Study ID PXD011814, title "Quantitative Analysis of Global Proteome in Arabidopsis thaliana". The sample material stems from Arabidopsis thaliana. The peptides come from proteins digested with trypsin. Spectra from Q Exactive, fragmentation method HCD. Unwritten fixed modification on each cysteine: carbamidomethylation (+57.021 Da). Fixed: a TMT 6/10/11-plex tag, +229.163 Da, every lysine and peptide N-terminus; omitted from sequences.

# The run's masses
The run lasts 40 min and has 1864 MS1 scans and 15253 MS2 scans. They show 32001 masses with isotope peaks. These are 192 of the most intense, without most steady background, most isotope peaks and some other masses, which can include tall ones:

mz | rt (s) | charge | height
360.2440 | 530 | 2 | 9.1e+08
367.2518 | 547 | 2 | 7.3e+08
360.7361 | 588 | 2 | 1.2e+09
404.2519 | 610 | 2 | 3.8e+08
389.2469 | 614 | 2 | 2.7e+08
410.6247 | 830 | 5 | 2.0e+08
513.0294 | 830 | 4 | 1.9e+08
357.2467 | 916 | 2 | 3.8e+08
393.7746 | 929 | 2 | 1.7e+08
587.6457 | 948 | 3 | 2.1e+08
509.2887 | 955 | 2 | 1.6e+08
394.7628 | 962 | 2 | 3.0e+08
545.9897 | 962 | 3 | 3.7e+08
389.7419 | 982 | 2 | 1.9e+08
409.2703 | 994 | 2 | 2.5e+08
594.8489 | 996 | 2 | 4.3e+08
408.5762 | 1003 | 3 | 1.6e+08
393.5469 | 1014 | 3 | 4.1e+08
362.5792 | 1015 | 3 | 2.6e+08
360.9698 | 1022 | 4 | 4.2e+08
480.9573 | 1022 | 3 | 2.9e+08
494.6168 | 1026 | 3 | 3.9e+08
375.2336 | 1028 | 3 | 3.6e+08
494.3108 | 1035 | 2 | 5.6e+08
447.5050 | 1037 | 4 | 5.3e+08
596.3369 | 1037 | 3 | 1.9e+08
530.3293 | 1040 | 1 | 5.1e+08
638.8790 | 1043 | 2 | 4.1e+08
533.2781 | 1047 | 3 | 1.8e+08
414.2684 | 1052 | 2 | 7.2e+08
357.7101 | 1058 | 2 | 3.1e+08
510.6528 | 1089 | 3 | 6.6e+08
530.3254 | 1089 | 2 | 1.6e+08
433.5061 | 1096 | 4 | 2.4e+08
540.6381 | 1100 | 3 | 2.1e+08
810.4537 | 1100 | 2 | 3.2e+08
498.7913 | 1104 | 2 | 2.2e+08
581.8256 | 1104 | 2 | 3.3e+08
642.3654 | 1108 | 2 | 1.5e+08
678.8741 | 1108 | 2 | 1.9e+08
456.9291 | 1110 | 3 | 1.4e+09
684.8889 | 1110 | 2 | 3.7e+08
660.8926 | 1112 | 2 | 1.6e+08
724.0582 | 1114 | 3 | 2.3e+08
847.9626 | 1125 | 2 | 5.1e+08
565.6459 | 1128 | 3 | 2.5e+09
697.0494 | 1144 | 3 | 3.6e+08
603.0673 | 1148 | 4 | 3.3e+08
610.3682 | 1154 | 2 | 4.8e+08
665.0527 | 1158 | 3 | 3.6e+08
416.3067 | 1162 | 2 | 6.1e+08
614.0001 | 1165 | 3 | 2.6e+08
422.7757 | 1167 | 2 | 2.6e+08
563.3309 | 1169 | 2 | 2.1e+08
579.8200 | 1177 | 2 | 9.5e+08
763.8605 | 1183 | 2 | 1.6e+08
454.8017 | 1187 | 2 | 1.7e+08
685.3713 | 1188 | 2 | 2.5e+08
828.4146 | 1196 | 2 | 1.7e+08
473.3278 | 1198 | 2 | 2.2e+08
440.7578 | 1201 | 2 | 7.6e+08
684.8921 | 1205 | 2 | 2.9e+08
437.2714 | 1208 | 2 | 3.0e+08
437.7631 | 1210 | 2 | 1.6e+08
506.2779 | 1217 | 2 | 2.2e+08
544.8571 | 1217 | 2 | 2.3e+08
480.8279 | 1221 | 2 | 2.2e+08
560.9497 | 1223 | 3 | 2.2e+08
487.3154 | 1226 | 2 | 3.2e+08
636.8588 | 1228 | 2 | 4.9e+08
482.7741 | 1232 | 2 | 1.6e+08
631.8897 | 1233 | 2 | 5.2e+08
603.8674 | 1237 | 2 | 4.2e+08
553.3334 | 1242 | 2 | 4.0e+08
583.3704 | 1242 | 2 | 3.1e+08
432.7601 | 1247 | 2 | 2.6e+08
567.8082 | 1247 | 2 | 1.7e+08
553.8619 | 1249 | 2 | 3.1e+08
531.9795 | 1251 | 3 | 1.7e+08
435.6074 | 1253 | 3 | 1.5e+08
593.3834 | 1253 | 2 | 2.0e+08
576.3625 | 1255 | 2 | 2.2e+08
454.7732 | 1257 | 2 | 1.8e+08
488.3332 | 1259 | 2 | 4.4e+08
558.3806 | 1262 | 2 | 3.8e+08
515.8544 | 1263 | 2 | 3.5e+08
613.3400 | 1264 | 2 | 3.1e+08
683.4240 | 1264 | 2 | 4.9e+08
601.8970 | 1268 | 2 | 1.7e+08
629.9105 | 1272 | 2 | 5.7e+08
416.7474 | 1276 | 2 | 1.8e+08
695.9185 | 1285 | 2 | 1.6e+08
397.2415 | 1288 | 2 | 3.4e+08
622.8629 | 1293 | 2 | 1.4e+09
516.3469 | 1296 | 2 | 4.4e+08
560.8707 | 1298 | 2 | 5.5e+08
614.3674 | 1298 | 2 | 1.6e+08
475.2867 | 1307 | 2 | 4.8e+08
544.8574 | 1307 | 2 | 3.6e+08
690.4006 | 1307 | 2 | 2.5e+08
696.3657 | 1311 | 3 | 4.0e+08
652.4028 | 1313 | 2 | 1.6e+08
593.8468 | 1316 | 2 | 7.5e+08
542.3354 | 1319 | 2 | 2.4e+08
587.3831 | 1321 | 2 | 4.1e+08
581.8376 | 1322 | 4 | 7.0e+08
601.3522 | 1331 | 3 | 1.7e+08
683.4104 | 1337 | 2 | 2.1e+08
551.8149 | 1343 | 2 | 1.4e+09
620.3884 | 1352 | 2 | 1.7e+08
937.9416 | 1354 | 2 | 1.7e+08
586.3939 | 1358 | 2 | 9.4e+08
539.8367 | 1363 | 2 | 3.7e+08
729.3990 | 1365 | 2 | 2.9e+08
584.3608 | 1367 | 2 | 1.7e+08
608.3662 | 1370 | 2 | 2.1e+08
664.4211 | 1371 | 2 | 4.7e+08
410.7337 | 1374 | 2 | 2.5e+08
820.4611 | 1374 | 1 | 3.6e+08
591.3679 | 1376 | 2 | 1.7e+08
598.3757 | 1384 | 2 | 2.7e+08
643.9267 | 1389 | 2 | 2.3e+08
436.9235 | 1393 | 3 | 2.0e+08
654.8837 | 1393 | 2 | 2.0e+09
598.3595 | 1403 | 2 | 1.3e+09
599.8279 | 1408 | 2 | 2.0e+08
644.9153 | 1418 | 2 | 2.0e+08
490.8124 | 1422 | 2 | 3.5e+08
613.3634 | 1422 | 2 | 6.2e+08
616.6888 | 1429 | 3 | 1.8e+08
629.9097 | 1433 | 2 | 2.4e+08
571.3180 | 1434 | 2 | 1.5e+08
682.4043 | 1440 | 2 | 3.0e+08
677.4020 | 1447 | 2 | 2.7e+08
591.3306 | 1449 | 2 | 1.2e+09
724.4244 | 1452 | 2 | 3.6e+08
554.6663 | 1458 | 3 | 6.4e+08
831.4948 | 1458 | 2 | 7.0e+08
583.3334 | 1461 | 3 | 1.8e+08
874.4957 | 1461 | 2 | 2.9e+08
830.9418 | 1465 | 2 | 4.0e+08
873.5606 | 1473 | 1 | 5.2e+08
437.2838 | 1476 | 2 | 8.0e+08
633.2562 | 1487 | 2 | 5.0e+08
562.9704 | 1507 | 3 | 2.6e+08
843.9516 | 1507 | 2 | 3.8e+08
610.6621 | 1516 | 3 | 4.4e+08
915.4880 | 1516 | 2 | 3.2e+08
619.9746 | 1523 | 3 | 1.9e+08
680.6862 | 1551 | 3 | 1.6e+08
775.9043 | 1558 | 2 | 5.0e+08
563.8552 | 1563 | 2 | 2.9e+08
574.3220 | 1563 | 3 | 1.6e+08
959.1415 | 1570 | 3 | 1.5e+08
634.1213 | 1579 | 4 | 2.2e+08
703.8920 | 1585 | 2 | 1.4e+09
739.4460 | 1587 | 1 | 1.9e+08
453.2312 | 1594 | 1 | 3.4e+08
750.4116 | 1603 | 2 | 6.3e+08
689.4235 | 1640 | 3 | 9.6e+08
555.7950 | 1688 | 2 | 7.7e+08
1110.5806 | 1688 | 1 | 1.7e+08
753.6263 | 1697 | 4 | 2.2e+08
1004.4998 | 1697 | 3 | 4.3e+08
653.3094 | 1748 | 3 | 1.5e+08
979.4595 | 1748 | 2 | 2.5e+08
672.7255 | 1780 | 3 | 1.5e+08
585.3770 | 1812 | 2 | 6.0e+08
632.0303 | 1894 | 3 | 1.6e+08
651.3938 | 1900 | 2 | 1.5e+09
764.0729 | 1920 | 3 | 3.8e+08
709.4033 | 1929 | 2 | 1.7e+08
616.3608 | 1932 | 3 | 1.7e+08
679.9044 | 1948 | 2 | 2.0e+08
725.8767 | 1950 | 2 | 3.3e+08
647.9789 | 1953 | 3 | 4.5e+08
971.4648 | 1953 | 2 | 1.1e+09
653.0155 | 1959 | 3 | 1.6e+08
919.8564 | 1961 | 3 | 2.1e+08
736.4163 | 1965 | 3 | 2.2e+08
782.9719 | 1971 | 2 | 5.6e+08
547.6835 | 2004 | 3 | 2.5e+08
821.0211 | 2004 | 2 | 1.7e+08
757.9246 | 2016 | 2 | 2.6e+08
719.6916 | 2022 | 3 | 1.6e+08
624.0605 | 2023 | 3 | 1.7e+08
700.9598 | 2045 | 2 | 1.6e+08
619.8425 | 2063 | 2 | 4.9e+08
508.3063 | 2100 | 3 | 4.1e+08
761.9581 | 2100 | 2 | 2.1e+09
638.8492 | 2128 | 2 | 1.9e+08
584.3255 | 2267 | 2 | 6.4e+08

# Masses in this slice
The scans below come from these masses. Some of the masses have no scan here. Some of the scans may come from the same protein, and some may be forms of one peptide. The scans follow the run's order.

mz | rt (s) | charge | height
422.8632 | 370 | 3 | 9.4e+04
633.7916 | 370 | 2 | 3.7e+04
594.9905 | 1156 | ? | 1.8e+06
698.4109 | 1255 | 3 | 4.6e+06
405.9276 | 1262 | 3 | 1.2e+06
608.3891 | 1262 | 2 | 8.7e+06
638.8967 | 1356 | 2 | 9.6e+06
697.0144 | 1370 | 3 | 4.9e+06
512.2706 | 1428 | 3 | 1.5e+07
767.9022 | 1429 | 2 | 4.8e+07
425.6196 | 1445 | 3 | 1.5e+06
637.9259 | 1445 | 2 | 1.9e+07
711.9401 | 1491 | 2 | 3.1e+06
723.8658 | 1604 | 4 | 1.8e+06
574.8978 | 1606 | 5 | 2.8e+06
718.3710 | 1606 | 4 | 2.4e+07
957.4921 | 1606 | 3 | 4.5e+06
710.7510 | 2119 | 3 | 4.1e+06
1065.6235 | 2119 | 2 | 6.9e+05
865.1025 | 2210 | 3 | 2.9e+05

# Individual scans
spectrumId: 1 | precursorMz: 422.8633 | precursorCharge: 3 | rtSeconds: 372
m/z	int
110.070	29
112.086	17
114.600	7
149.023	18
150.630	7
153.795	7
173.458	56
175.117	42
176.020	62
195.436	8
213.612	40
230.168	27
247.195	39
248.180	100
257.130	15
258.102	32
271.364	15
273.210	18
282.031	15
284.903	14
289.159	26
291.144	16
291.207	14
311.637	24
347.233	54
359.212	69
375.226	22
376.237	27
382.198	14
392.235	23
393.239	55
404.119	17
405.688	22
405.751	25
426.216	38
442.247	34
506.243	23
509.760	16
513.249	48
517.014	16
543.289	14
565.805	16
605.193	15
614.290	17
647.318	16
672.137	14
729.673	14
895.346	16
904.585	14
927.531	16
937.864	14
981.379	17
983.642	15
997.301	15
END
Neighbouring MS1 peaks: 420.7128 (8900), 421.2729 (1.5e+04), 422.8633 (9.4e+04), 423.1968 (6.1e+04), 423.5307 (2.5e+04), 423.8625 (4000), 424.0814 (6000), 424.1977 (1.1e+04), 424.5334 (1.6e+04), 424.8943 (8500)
Annotation: 110.070 immonium H, 112.086 immonium R-NH3, 175.117 y1, 213.612 y3^2+, 230.168 intact tag, 257.130 y4^2+, 289.159 y2, 359.212 b1, 426.216 y3, 442.247 b2-CH4SO, 506.243 b2, 513.249 y4, 614.290 y5
Suggested sequence: EM(+15.99)M(+15.99)TSHNR
Reliability: 99%
Source protein: Ubiquitin-conjugating enzyme E2 variant 1A (UEV1A, Q93YP0)

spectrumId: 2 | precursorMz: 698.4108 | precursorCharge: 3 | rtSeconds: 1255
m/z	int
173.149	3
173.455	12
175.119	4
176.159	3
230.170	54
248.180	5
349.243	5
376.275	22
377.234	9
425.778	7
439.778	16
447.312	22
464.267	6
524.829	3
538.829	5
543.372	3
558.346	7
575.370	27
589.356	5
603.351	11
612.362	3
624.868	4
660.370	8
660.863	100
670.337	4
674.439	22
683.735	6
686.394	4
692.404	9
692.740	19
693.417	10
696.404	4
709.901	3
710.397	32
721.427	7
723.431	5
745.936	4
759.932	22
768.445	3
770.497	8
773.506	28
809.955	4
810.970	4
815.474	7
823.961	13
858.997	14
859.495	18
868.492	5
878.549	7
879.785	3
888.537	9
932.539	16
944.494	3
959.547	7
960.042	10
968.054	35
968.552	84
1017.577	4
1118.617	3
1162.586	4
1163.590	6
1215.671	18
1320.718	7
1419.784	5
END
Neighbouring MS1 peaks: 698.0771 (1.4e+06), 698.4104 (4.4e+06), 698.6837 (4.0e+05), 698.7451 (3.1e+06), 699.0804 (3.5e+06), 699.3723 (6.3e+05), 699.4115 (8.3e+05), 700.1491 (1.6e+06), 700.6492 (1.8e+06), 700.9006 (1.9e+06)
Annotation: 230.170 intact tag, 349.243 a1, 376.275 y1, 377.234 b1, 439.778 b4^2+, 447.312 y2, 464.267 b2, 538.829 b6^2+, 558.346 y3-NH3, 575.370 y3, 603.351 b7^2+, 660.863 b8^2+, 674.439 y4, 692.404 parent-H2O^3+, 692.740 parent-NH3^3+, 710.397 b9^2+, 759.932 b10^2+, 773.506 y5, 815.474 y11^2+, 823.961 b11^2+, 858.997 y12^2+, 859.495 y12^2+ iso1, 878.549 b4, 888.537 y6, 1017.577 y7, 1118.617 y8, 1215.671 y9, 1320.718 b8, 1419.784 b9
Suggested sequence: FSGKPTEDVVQAK
Reliability: 99%
Source protein: SOUL heme-binding family protein (HBP5, F4K452)

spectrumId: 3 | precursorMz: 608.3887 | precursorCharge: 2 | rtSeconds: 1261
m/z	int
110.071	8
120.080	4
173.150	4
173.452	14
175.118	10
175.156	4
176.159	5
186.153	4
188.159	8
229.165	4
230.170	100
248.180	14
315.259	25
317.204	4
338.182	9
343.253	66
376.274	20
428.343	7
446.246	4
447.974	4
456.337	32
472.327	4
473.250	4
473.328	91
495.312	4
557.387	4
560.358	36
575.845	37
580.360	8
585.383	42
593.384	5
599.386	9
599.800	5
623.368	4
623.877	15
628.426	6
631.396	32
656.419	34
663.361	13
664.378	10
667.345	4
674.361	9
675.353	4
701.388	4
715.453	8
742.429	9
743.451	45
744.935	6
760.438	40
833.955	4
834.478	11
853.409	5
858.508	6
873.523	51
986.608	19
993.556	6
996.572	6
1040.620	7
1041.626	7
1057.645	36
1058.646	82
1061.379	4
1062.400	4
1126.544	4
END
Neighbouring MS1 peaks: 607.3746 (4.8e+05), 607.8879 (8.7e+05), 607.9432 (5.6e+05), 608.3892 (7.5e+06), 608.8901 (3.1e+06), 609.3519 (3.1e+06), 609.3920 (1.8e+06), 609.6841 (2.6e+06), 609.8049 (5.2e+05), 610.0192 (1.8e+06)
Annotation: 230.170 intact tag, 315.259 a1, 343.253 b1, 376.274 y1, 428.343 a2, 456.337 b2, 473.328 y2, 557.387 a3, 560.358 y3, 585.383 b3, 599.386 parent-H2O^2+, 628.426 a4, 631.396 y4, 656.419 b4, 715.453 a5, 742.429 y5-H2O, 743.451 b5, 760.438 y5, 873.523 y6
Suggested sequence: LIEASPK
Reliability: 99%
Source protein: Cysteine desulfurase, mitochondrial (NIFS1, O49543)

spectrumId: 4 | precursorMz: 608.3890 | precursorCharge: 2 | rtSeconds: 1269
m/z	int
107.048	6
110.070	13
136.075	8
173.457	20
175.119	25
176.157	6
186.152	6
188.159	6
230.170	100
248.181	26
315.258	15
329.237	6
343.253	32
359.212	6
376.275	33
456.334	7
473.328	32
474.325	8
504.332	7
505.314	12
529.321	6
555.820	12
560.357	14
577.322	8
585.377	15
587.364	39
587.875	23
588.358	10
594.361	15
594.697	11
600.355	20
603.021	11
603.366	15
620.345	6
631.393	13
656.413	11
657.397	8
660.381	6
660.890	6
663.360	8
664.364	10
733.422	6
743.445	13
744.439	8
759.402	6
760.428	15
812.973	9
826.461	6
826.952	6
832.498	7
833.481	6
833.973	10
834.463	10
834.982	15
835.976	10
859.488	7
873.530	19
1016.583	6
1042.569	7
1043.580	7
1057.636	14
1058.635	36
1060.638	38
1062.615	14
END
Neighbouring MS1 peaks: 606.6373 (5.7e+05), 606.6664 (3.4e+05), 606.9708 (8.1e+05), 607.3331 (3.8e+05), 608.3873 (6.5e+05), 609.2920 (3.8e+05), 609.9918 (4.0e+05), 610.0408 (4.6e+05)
Same precursor as scan 3 and at about the same time. Shared peaks include that scan's b4, b5, y1, y2, y3, y4, y5 and y6.
Annotation: 230.170 intact tag, 315.258 a1, 343.253 b1, 376.275 y1, 456.334 b2, 473.328 y2, 560.357 y3, 585.377 b3, 631.393 y4, 656.413 b4, 743.445 b5, 760.428 y5, 873.530 y6
Suggested sequence: LIEASPK
Reliability: 99%
Source protein: Cysteine desulfurase, mitochondrial (NIFS1, O49543)

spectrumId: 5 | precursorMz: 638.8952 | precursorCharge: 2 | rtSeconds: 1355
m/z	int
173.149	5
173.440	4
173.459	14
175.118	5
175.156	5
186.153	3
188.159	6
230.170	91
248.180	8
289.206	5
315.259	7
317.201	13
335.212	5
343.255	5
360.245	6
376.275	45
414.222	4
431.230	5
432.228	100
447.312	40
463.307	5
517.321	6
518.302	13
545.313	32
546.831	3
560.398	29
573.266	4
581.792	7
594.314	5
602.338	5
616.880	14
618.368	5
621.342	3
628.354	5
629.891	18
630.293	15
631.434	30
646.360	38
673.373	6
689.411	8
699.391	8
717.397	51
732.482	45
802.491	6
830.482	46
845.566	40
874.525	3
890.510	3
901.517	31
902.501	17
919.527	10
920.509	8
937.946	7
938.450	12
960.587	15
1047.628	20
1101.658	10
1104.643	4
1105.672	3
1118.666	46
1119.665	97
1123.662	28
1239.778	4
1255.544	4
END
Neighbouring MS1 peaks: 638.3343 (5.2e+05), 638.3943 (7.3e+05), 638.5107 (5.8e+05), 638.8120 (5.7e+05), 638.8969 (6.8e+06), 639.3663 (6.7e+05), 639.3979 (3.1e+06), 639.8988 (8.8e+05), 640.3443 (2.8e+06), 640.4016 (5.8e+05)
Annotation: 230.170 intact tag, 289.206 a1, 317.201 b1, 376.275 y1, 414.222 b2-H2O, 432.228 b2, 447.312 y2, 517.321 a3, 545.313 b3, 560.398 y3, 618.368 a4, 628.354 b4-H2O, 629.891 parent-H2O^2+, 631.434 y4, 646.360 b4, 699.391 b5-H2O, 717.397 b5, 732.482 y5, 802.491 a6, 830.482 b6, 845.566 y6, 901.517 b7, 960.587 y7
Suggested sequence: SDITALAK
Reliability: 99%
Source protein: hypothetical protein (AT9943_LOCUS730, A0A7G2DS93)

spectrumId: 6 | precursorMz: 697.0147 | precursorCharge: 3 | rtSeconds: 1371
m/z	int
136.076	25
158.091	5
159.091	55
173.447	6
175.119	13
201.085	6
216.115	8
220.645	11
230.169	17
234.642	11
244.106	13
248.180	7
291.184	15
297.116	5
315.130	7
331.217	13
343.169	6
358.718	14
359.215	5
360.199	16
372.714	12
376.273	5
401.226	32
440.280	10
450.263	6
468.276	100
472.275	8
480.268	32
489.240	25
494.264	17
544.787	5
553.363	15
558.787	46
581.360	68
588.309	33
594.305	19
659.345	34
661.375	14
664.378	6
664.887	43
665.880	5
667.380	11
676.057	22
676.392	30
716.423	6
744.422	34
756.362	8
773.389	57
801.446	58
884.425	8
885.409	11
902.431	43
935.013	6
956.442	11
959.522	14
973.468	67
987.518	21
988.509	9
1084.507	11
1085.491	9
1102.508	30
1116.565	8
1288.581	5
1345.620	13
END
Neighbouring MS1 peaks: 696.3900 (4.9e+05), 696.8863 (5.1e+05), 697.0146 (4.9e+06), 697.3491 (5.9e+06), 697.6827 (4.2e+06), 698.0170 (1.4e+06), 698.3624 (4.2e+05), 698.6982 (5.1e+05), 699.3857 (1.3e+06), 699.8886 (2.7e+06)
Annotation: 136.076 immonium Y, 158.091 y1-NH3, 159.091 immonium W, 175.119 y1, 201.085 int EA, 216.115 int GW-CO, 230.169 intact tag, 234.642 b2^2+, 244.106 int GW, 291.184 b3^2+, 297.116 int AEN-H2O, 315.130 int AEN, 331.217 b1, 343.169 y3-NH3, 360.199 y3, 372.714 b4^2+, 401.226 b5^2+, 440.280 a2, 450.263 b2-H2O, 468.276 b2, 489.240 y4, 494.264 b6^2+, 553.363 a3, 558.787 b7^2+, 581.360 b3, 588.309 y5, 594.305 b8^2+, 659.345 y6, 716.423 a4, 744.422 b4, 756.362 y7-NH3, 773.389 y7, 801.446 b5, 884.425 y8-H2O, 885.409 y8-NH3, 902.431 y8, 956.442 y9-NH3, 959.522 a6, 973.468 y9, 987.518 b6, 1084.507 y10-H2O, 1085.491 y10-NH3, 1102.508 y10, 1116.565 b7, 1288.581 y11, 1345.620 y12
Suggested sequence: THLYGWEAENAVENAR
Reliability: 99%
Source protein: Cysteine desulfurase, mitochondrial (NIFS1, O49543)

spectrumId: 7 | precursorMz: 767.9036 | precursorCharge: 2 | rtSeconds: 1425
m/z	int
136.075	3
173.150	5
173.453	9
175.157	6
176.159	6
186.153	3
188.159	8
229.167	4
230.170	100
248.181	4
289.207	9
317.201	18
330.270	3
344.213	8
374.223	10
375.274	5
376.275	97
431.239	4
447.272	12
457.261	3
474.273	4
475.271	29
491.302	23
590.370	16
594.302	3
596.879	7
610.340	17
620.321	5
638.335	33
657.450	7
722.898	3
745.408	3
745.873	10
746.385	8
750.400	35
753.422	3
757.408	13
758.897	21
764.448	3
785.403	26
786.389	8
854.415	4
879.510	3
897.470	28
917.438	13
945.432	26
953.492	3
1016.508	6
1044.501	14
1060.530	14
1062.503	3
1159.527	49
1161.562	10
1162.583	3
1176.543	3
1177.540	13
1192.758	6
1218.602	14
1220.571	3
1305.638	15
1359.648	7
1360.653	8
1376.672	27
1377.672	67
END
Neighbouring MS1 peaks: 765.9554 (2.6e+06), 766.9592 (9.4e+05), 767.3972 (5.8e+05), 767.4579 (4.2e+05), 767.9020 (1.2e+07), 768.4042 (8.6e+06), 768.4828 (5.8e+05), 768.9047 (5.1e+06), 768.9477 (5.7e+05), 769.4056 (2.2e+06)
Annotation: 136.075 immonium Y, 230.170 intact tag, 289.207 a1, 317.201 b1, 374.223 b2, 376.275 y1, 447.272 a3, 457.261 b3-H2O, 474.273 y2-NH3, 475.271 b3, 491.302 y2, 590.370 y3, 610.340 a4, 620.321 b4-H2O, 638.335 b4, 750.400 y4, 757.408 a5, 758.897 parent-H2O^2+, 785.403 b5, 897.470 y5, 917.438 a6, 945.432 b6, 1016.508 a7, 1044.501 b7, 1060.530 y6, 1159.527 b8, 1218.602 y8
Suggested sequence: SGTYFCVDK
Reliability: 99%
Source protein: Ferredoxin-thioredoxin reductase catalytic chain, chloroplastic (FTRC, Q9SJ89)

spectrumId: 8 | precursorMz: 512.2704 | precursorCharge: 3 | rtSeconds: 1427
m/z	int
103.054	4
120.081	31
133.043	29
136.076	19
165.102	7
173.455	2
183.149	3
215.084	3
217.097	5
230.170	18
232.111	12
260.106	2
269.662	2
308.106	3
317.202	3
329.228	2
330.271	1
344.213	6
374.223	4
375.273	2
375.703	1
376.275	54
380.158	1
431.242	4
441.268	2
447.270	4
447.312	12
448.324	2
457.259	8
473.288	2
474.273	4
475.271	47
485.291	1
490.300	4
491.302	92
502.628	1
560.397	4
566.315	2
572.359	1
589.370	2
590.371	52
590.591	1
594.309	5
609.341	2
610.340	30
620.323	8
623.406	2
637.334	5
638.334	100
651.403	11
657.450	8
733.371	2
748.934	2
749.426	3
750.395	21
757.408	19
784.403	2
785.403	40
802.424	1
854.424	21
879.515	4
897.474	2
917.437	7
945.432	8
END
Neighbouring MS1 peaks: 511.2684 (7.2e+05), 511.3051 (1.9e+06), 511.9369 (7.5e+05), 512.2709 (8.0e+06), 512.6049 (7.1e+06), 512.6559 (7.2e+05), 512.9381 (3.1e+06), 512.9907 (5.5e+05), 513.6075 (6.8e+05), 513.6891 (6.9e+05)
The same neutral mass as scan 7, in a different charge state and at about the same time. Shared peaks include that scan's b4, b5, b6, y1, y2, y3, y4 and y5.
Annotation: 120.081 immonium F, 133.043 immonium C(cam), 136.076 immonium Y, 230.170 intact tag, 232.111 int CV-CO, 260.106 int CV, 308.106 int FC, 317.202 b1, 374.223 b2, 375.703 y4^2+, 376.275 y1, 457.259 b3-H2O, 473.288 y2-H2O, 474.273 y2-NH3, 475.271 b3, 491.302 y2, 572.359 y3-H2O, 590.371 y3, 610.340 a4, 620.323 b4-H2O, 638.334 b4, 733.371 y4-NH3, 750.395 y4, 757.408 a5, 785.403 b5, 897.474 y5, 917.437 a6, 945.432 b6
Suggested sequence: SGTYFCVDK
Reliability: 99%
Source protein: Ferredoxin-thioredoxin reductase catalytic chain, chloroplastic (FTRC, Q9SJ89)

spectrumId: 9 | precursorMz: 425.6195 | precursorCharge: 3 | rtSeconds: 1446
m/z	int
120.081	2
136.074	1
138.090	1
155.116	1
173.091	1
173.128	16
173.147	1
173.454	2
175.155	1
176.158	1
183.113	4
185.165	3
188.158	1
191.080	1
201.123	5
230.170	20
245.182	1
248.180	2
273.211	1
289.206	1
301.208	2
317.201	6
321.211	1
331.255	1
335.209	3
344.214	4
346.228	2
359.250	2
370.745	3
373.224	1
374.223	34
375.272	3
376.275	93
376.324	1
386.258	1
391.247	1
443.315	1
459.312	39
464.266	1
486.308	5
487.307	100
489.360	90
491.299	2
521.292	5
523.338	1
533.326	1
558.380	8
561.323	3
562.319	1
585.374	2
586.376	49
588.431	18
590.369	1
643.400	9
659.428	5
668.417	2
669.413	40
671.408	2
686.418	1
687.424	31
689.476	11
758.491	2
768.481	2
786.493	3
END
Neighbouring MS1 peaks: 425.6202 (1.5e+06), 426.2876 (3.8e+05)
Annotation: 173.128 int VT-CO, 183.113 int VT-H2O, 201.123 int VT, 230.170 intact tag, 245.182 y2^2+, 289.206 a1, 317.201 b1, 346.228 a2, 359.250 y1-NH3, 374.223 b2, 376.275 y1, 386.258 y5-NH3^2+, 459.312 a3, 487.307 b3, 489.360 y2, 558.380 a4, 586.376 b4, 588.431 y3, 659.428 a5, 669.413 b5-H2O, 687.424 b5, 689.476 y4, 768.481 b6-H2O, 786.493 b6
Suggested sequence: SGIVTVIK
Reliability: 99%
Source protein: Glucose-1-phosphate adenylyltransferase small subunit, chloroplastic (APS1, P55228)

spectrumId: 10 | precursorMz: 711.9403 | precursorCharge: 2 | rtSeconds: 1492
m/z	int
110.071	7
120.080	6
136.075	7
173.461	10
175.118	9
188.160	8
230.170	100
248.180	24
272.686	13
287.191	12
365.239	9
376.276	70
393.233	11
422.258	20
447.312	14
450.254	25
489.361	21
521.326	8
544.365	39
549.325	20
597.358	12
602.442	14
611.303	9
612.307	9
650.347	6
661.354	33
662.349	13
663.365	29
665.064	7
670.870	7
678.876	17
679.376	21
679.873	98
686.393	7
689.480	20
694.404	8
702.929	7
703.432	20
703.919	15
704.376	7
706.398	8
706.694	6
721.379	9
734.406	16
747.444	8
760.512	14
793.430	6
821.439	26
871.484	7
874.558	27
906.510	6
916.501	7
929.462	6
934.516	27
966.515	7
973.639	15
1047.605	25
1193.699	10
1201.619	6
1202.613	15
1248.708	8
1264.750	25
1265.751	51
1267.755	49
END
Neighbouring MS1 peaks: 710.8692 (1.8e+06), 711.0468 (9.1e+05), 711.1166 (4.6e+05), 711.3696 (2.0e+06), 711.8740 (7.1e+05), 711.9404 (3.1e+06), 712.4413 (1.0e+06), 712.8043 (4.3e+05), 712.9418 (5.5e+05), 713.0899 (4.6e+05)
Annotation: 136.075 immonium Y, 230.170 intact tag, 287.191 b1, 376.276 y1, 422.258 a2, 450.254 b2, 489.361 y2, 521.326 a3, 549.325 b3, 602.442 y3, 663.365 b4, 689.480 y4, 702.929 parent-H2O^2+, 703.432 parent-NH3^2+, 734.406 b5, 760.512 y5, 821.439 b6, 874.558 y6, 916.501 b7-H2O, 934.516 b7, 973.639 y7, 1047.605 b8
Suggested sequence: GYVNASLIK
Reliability: 99%
Source protein: Protein-tyrosine-phosphatase PTP1 (PTP1, O82656)

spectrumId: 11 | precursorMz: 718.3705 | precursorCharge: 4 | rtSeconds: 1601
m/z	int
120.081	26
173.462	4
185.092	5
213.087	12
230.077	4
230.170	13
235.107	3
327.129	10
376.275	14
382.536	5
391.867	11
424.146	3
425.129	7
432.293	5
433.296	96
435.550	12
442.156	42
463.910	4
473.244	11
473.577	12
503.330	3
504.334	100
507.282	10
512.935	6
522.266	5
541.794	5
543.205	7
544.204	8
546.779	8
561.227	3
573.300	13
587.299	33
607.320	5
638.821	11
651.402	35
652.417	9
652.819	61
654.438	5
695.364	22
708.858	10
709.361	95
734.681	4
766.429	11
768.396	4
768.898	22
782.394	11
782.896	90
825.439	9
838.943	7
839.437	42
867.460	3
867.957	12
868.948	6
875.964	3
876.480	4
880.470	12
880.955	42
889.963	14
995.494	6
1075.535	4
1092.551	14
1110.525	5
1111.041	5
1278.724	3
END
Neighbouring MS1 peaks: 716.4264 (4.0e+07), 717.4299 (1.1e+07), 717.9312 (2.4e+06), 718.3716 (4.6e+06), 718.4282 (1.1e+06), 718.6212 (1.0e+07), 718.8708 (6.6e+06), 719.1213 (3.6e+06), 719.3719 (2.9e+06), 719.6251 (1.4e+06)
Annotation: 120.081 immonium F, 185.092 int PD-CO, 213.087 int PD, 230.077 int DN, 230.170 intact tag, 327.129 int PDN, 376.275 y1, 391.867 b5^3+, 433.296 y2, 435.550 b6^3+, 442.156 int PDND, 473.244 b7^3+, 473.577 b7^3+ iso1, 504.334 y3, 507.282 b4^2+, 522.266 b8^3+, 546.779 y8^2+, 587.299 b5^2+, 651.402 y4, 652.819 b6^2+, 709.361 b7^2+, 766.429 y5, 782.896 b8^2+, 839.437 b9^2+, 880.470 y6, 880.955 b10-H2O^2+, 889.963 b10^2+, 995.494 y7, 1092.551 y8, 1110.525 b14^2+
Suggested sequence: KECHCMLFLTPDNDFAGK
Reliability: 99%
Source protein: Ferredoxin-thioredoxin reductase catalytic chain, chloroplastic (FTRC, Q9SJ89)

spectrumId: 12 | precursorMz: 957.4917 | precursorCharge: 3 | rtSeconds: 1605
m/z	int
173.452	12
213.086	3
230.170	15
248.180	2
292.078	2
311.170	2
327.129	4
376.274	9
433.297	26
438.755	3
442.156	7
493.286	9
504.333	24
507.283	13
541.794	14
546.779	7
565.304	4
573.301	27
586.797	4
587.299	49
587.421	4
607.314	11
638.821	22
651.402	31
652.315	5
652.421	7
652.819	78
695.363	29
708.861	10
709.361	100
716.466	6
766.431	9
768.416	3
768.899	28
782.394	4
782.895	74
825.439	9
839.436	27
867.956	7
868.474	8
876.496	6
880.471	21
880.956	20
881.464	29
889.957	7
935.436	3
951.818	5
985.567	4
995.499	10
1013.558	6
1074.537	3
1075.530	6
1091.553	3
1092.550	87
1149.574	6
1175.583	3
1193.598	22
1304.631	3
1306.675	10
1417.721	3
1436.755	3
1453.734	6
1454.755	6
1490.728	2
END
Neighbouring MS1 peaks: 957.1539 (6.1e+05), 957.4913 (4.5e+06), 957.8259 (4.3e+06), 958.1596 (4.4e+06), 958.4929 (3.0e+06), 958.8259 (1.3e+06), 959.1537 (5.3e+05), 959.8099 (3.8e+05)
The same neutral mass as scan 11, at another charge and at about the same time. Recurring here: that scan's y2, y3, y4, y5, y6, y7, y8 and y8^2+.
Annotation: 213.086 int PD, 230.170 intact tag, 292.078 int CM, 327.129 int PDN, 376.274 y1, 433.297 y2, 438.755 b3^2+, 442.156 int PDND, 504.333 y3, 507.283 b4^2+, 546.779 y8^2+, 587.299 b5^2+, 651.402 y4, 652.819 b6^2+, 709.361 b7^2+, 716.466 b2, 766.431 y5, 782.895 b8^2+, 839.436 b9^2+, 876.496 b3, 880.471 y6, 880.956 b10-H2O^2+, 881.464 b10-H2O^2+ iso1, 889.957 b10^2+, 951.818 parent-NH3^3+, 985.567 a4, 995.499 y7, 1013.558 b4, 1074.537 y8-H2O, 1075.530 y8-NH3, 1092.550 y8, 1175.583 y9-H2O, 1193.598 y9, 1304.631 b6, 1306.675 y10, 1417.721 b7
Suggested sequence: KECHCMLFLTPDNDFAGK
Reliability: 99%
Source protein: Ferredoxin-thioredoxin reductase catalytic chain, chloroplastic (FTRC, Q9SJ89)

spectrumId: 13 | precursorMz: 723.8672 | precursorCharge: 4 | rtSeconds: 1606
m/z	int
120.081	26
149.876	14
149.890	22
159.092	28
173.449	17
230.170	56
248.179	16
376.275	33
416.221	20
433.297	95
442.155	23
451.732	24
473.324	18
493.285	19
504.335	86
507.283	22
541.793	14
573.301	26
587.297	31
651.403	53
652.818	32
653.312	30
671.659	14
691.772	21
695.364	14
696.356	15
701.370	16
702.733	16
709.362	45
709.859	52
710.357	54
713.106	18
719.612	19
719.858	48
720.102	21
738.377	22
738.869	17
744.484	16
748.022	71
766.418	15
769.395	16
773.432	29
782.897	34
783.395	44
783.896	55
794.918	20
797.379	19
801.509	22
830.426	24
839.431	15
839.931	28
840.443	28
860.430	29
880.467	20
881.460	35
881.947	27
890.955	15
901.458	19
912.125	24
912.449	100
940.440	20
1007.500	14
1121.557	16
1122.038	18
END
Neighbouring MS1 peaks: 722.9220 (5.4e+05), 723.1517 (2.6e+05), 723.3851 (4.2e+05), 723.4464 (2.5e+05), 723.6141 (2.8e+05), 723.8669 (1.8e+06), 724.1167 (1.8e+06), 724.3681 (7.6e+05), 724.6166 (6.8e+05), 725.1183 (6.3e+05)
Relative to scan 12, this peptide measures about 21.99 Da heavier. Shared peaks include that scan's b8^2+, b9^2+, y1, y2, y3, y4, y5 and y6.
Annotation: 120.081 immonium F, 230.170 intact tag, 376.275 y1, 433.297 y2, 504.335 y3, 507.283 b4^2+, 587.297 b5^2+, 651.403 y4, 652.818 b6^2+, 671.659 b12^3+, 709.362 b7^2+, 709.859 b7^2+ iso1, 710.357 b7^2+ iso2, 719.612 parent-NH3^4+, 719.858 parent-NH3^4+ iso1, 720.102 parent-NH3^4+ iso2, 738.377 y11^2+, 748.022 b14^3+, 766.418 y5, 782.897 b8^2+, 783.395 b8^2+ iso1, 783.896 b8^2+ iso2, 794.918 y12^2+, 830.426 b9-H2O^2+, 839.431 b9^2+, 839.931 b9^2+ iso1, 860.430 y13^2+, 880.467 y6, 881.460 b10-NH3^2+, 940.440 y14^2+
Suggested sequence: KECHCMLFLTPDNDFAGK + a sodium ion in place of a proton (+21.982 Da) (site open)
Reliability: 90%
Source protein: Ferredoxin-thioredoxin reductase catalytic chain, chloroplastic (FTRC, Q9SJ89)

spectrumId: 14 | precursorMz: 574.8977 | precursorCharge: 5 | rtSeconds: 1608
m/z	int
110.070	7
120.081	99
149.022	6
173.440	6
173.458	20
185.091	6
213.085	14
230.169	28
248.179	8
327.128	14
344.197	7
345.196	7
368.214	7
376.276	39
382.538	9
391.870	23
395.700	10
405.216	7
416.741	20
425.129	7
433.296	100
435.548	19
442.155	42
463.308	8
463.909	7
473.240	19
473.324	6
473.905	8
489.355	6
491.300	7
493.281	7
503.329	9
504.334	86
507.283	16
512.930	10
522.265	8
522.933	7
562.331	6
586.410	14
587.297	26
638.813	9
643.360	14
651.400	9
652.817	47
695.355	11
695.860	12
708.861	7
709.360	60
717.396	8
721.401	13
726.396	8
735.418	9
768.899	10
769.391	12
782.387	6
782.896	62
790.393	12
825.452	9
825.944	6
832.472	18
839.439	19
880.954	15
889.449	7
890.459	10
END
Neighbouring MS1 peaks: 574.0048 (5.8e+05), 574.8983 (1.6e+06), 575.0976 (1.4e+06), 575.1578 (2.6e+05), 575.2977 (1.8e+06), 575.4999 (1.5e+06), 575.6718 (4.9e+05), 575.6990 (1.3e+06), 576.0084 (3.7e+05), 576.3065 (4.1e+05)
Same neutral mass as scan 11, at another charge and at about the same time. Shared peaks include scan 11's b7^3+, b8^2+, b8^3+, b9^2+, y1, y2, y3 and y4.
Annotation: 110.070 immonium H, 120.081 immonium F, 185.091 int PD-CO, 213.085 int PD, 230.169 intact tag, 327.128 int PDN, 376.276 y1, 391.870 b5^3+, 433.296 y2, 435.548 b6^3+, 442.155 int PDND, 473.240 b7^3+, 504.334 y3, 507.283 b4^2+, 522.265 b8^3+, 587.297 b5^2+, 651.400 y4, 652.817 b6^2+, 709.360 b7^2+, 782.896 b8^2+, 839.439 b9^2+, 880.954 b10-H2O^2+
Suggested sequence: KECHCMLFLTPDNDFAGK
Reliability: 99%
Source protein: Ferredoxin-thioredoxin reductase catalytic chain, chloroplastic (FTRC, Q9SJ89)

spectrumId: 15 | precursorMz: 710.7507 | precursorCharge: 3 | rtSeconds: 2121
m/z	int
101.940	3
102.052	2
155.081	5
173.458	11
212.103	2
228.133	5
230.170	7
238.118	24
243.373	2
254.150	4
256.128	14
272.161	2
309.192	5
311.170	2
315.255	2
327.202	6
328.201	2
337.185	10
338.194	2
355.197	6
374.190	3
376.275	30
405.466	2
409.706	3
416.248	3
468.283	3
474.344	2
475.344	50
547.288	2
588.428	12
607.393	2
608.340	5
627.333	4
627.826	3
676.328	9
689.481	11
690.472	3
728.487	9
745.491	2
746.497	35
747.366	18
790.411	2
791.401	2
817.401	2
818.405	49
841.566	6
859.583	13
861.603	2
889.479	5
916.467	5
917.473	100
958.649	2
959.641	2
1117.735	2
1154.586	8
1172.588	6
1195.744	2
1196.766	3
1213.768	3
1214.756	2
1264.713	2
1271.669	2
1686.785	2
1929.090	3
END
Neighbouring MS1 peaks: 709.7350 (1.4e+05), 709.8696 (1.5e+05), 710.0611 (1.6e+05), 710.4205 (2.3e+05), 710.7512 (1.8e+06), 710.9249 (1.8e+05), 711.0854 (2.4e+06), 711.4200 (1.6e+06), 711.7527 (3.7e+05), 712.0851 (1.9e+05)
Annotation: 155.081 int PG, 230.170 intact tag, 238.118 int PGT-H2O, 254.150 int VPG, 256.128 int PGT, 272.161 int LGT, 355.197 int VPGT, 376.275 y1, 416.248 b1, 468.283 int PGTVL, 475.344 y2, 547.288 b2, 588.428 y3, 607.393 y10^2+, 676.328 b3, 689.481 y4, 728.487 y5-H2O, 746.497 y5, 747.366 b4, 790.411 a5, 818.405 b5, 841.566 y6-H2O, 859.583 y6, 889.479 a6, 917.473 b6, 958.649 y7, 1154.586 b9-H2O, 1172.588 b9, 1213.768 y10, 1271.669 b10
Suggested sequence: WMEAAVPGTVLGTLVK
Reliability: 99%
Source protein: hypothetical protein (AT9943_LOCUS730, A0A7G2DS93)

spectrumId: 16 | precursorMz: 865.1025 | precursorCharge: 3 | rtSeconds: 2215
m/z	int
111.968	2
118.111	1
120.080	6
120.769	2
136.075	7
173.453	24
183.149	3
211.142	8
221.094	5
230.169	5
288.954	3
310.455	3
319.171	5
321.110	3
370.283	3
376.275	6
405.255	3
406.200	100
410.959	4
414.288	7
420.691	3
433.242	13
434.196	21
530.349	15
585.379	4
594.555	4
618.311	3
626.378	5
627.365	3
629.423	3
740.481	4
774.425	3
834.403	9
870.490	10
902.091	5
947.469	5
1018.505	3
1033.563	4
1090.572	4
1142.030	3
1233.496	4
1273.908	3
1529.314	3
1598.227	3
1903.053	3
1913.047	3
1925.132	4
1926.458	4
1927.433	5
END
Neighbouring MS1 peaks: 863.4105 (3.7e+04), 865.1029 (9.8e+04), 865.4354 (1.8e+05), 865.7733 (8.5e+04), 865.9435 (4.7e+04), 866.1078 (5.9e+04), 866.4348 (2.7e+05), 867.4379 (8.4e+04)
Annotation: 120.080 immonium F, 136.075 immonium Y, 230.169 intact tag, 319.171 y3, 414.288 b2, 434.196 y4, 618.311 y6, 626.378 b4, 834.403 y8, 870.490 b6, 947.469 y9, 1018.505 y10, 1033.563 b7, 1090.572 b8
Suggested sequence: AIPDPFYGLENEAITDIADSGR
Reliability: 99%
Source protein: hypothetical protein (AT9943_LOCUS730, A0A7G2DS93)

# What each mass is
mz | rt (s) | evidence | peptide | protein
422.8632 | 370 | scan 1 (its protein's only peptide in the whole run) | EM(+15.99)M(+15.99)TSHNR | UEV1A (rests on one peptide)
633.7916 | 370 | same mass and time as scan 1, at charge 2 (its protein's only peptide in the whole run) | EM(+15.99)M(+15.99)TSHNR | UEV1A (rests on one peptide)
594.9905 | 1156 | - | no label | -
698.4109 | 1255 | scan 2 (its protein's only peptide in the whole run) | FSGKPTEDVVQAK | HBP5 (rests on one peptide)
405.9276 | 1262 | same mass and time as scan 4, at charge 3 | LIEASPK | NIFS1
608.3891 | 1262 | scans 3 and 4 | LIEASPK | NIFS1
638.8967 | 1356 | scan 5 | SDITALAK | hypothetical protein (A0A7G2DS93)
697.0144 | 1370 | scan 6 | THLYGWEAENAVENAR | NIFS1
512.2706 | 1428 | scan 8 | SGTYFCVDK | FTRC
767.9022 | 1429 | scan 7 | SGTYFCVDK | FTRC
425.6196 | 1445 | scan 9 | SGIVTVIK | APS1
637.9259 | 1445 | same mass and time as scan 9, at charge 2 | SGIVTVIK | APS1
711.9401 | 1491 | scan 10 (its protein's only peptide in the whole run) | GYVNASLIK | PTP1 (rests on one peptide)
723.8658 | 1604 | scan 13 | KECHCMLFLTPDNDFAGK, carrying a sodium ion in place of a proton (+21.982 Da) at an undetermined site | FTRC
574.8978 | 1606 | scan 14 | KECHCMLFLTPDNDFAGK | FTRC
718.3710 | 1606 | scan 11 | KECHCMLFLTPDNDFAGK | FTRC
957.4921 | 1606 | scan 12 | KECHCMLFLTPDNDFAGK | FTRC
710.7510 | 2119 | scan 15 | WMEAAVPGTVLGTLVK | hypothetical protein (A0A7G2DS93)
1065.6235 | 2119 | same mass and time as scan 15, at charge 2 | WMEAAVPGTVLGTLVK | hypothetical protein (A0A7G2DS93)
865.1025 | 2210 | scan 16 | AIPDPFYGLENEAITDIADSGR | hypothetical protein (A0A7G2DS93)

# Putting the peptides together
- Scans 3, 4 and 6: 2 peptides of Cysteine desulfurase, mitochondrial (NIFS1, O49543). These scans cover residues 88-103 and 109-115 of its 453 residues.
- Scans 5, 15 and 16: 3 peptides of hypothetical protein (AT9943_LOCUS730, A0A7G2DS93). These scans cover residues 394-401, 517-532 and 535-556 of its 1419 residues.
- Scans 7, 8, 11, 12, 13 and 14: 2 peptides of Ferredoxin-thioredoxin reductase catalytic chain, chloroplastic (FTRC, Q9SJ89). These scans cover residues 55-63 and 113-130 of its 146 residues.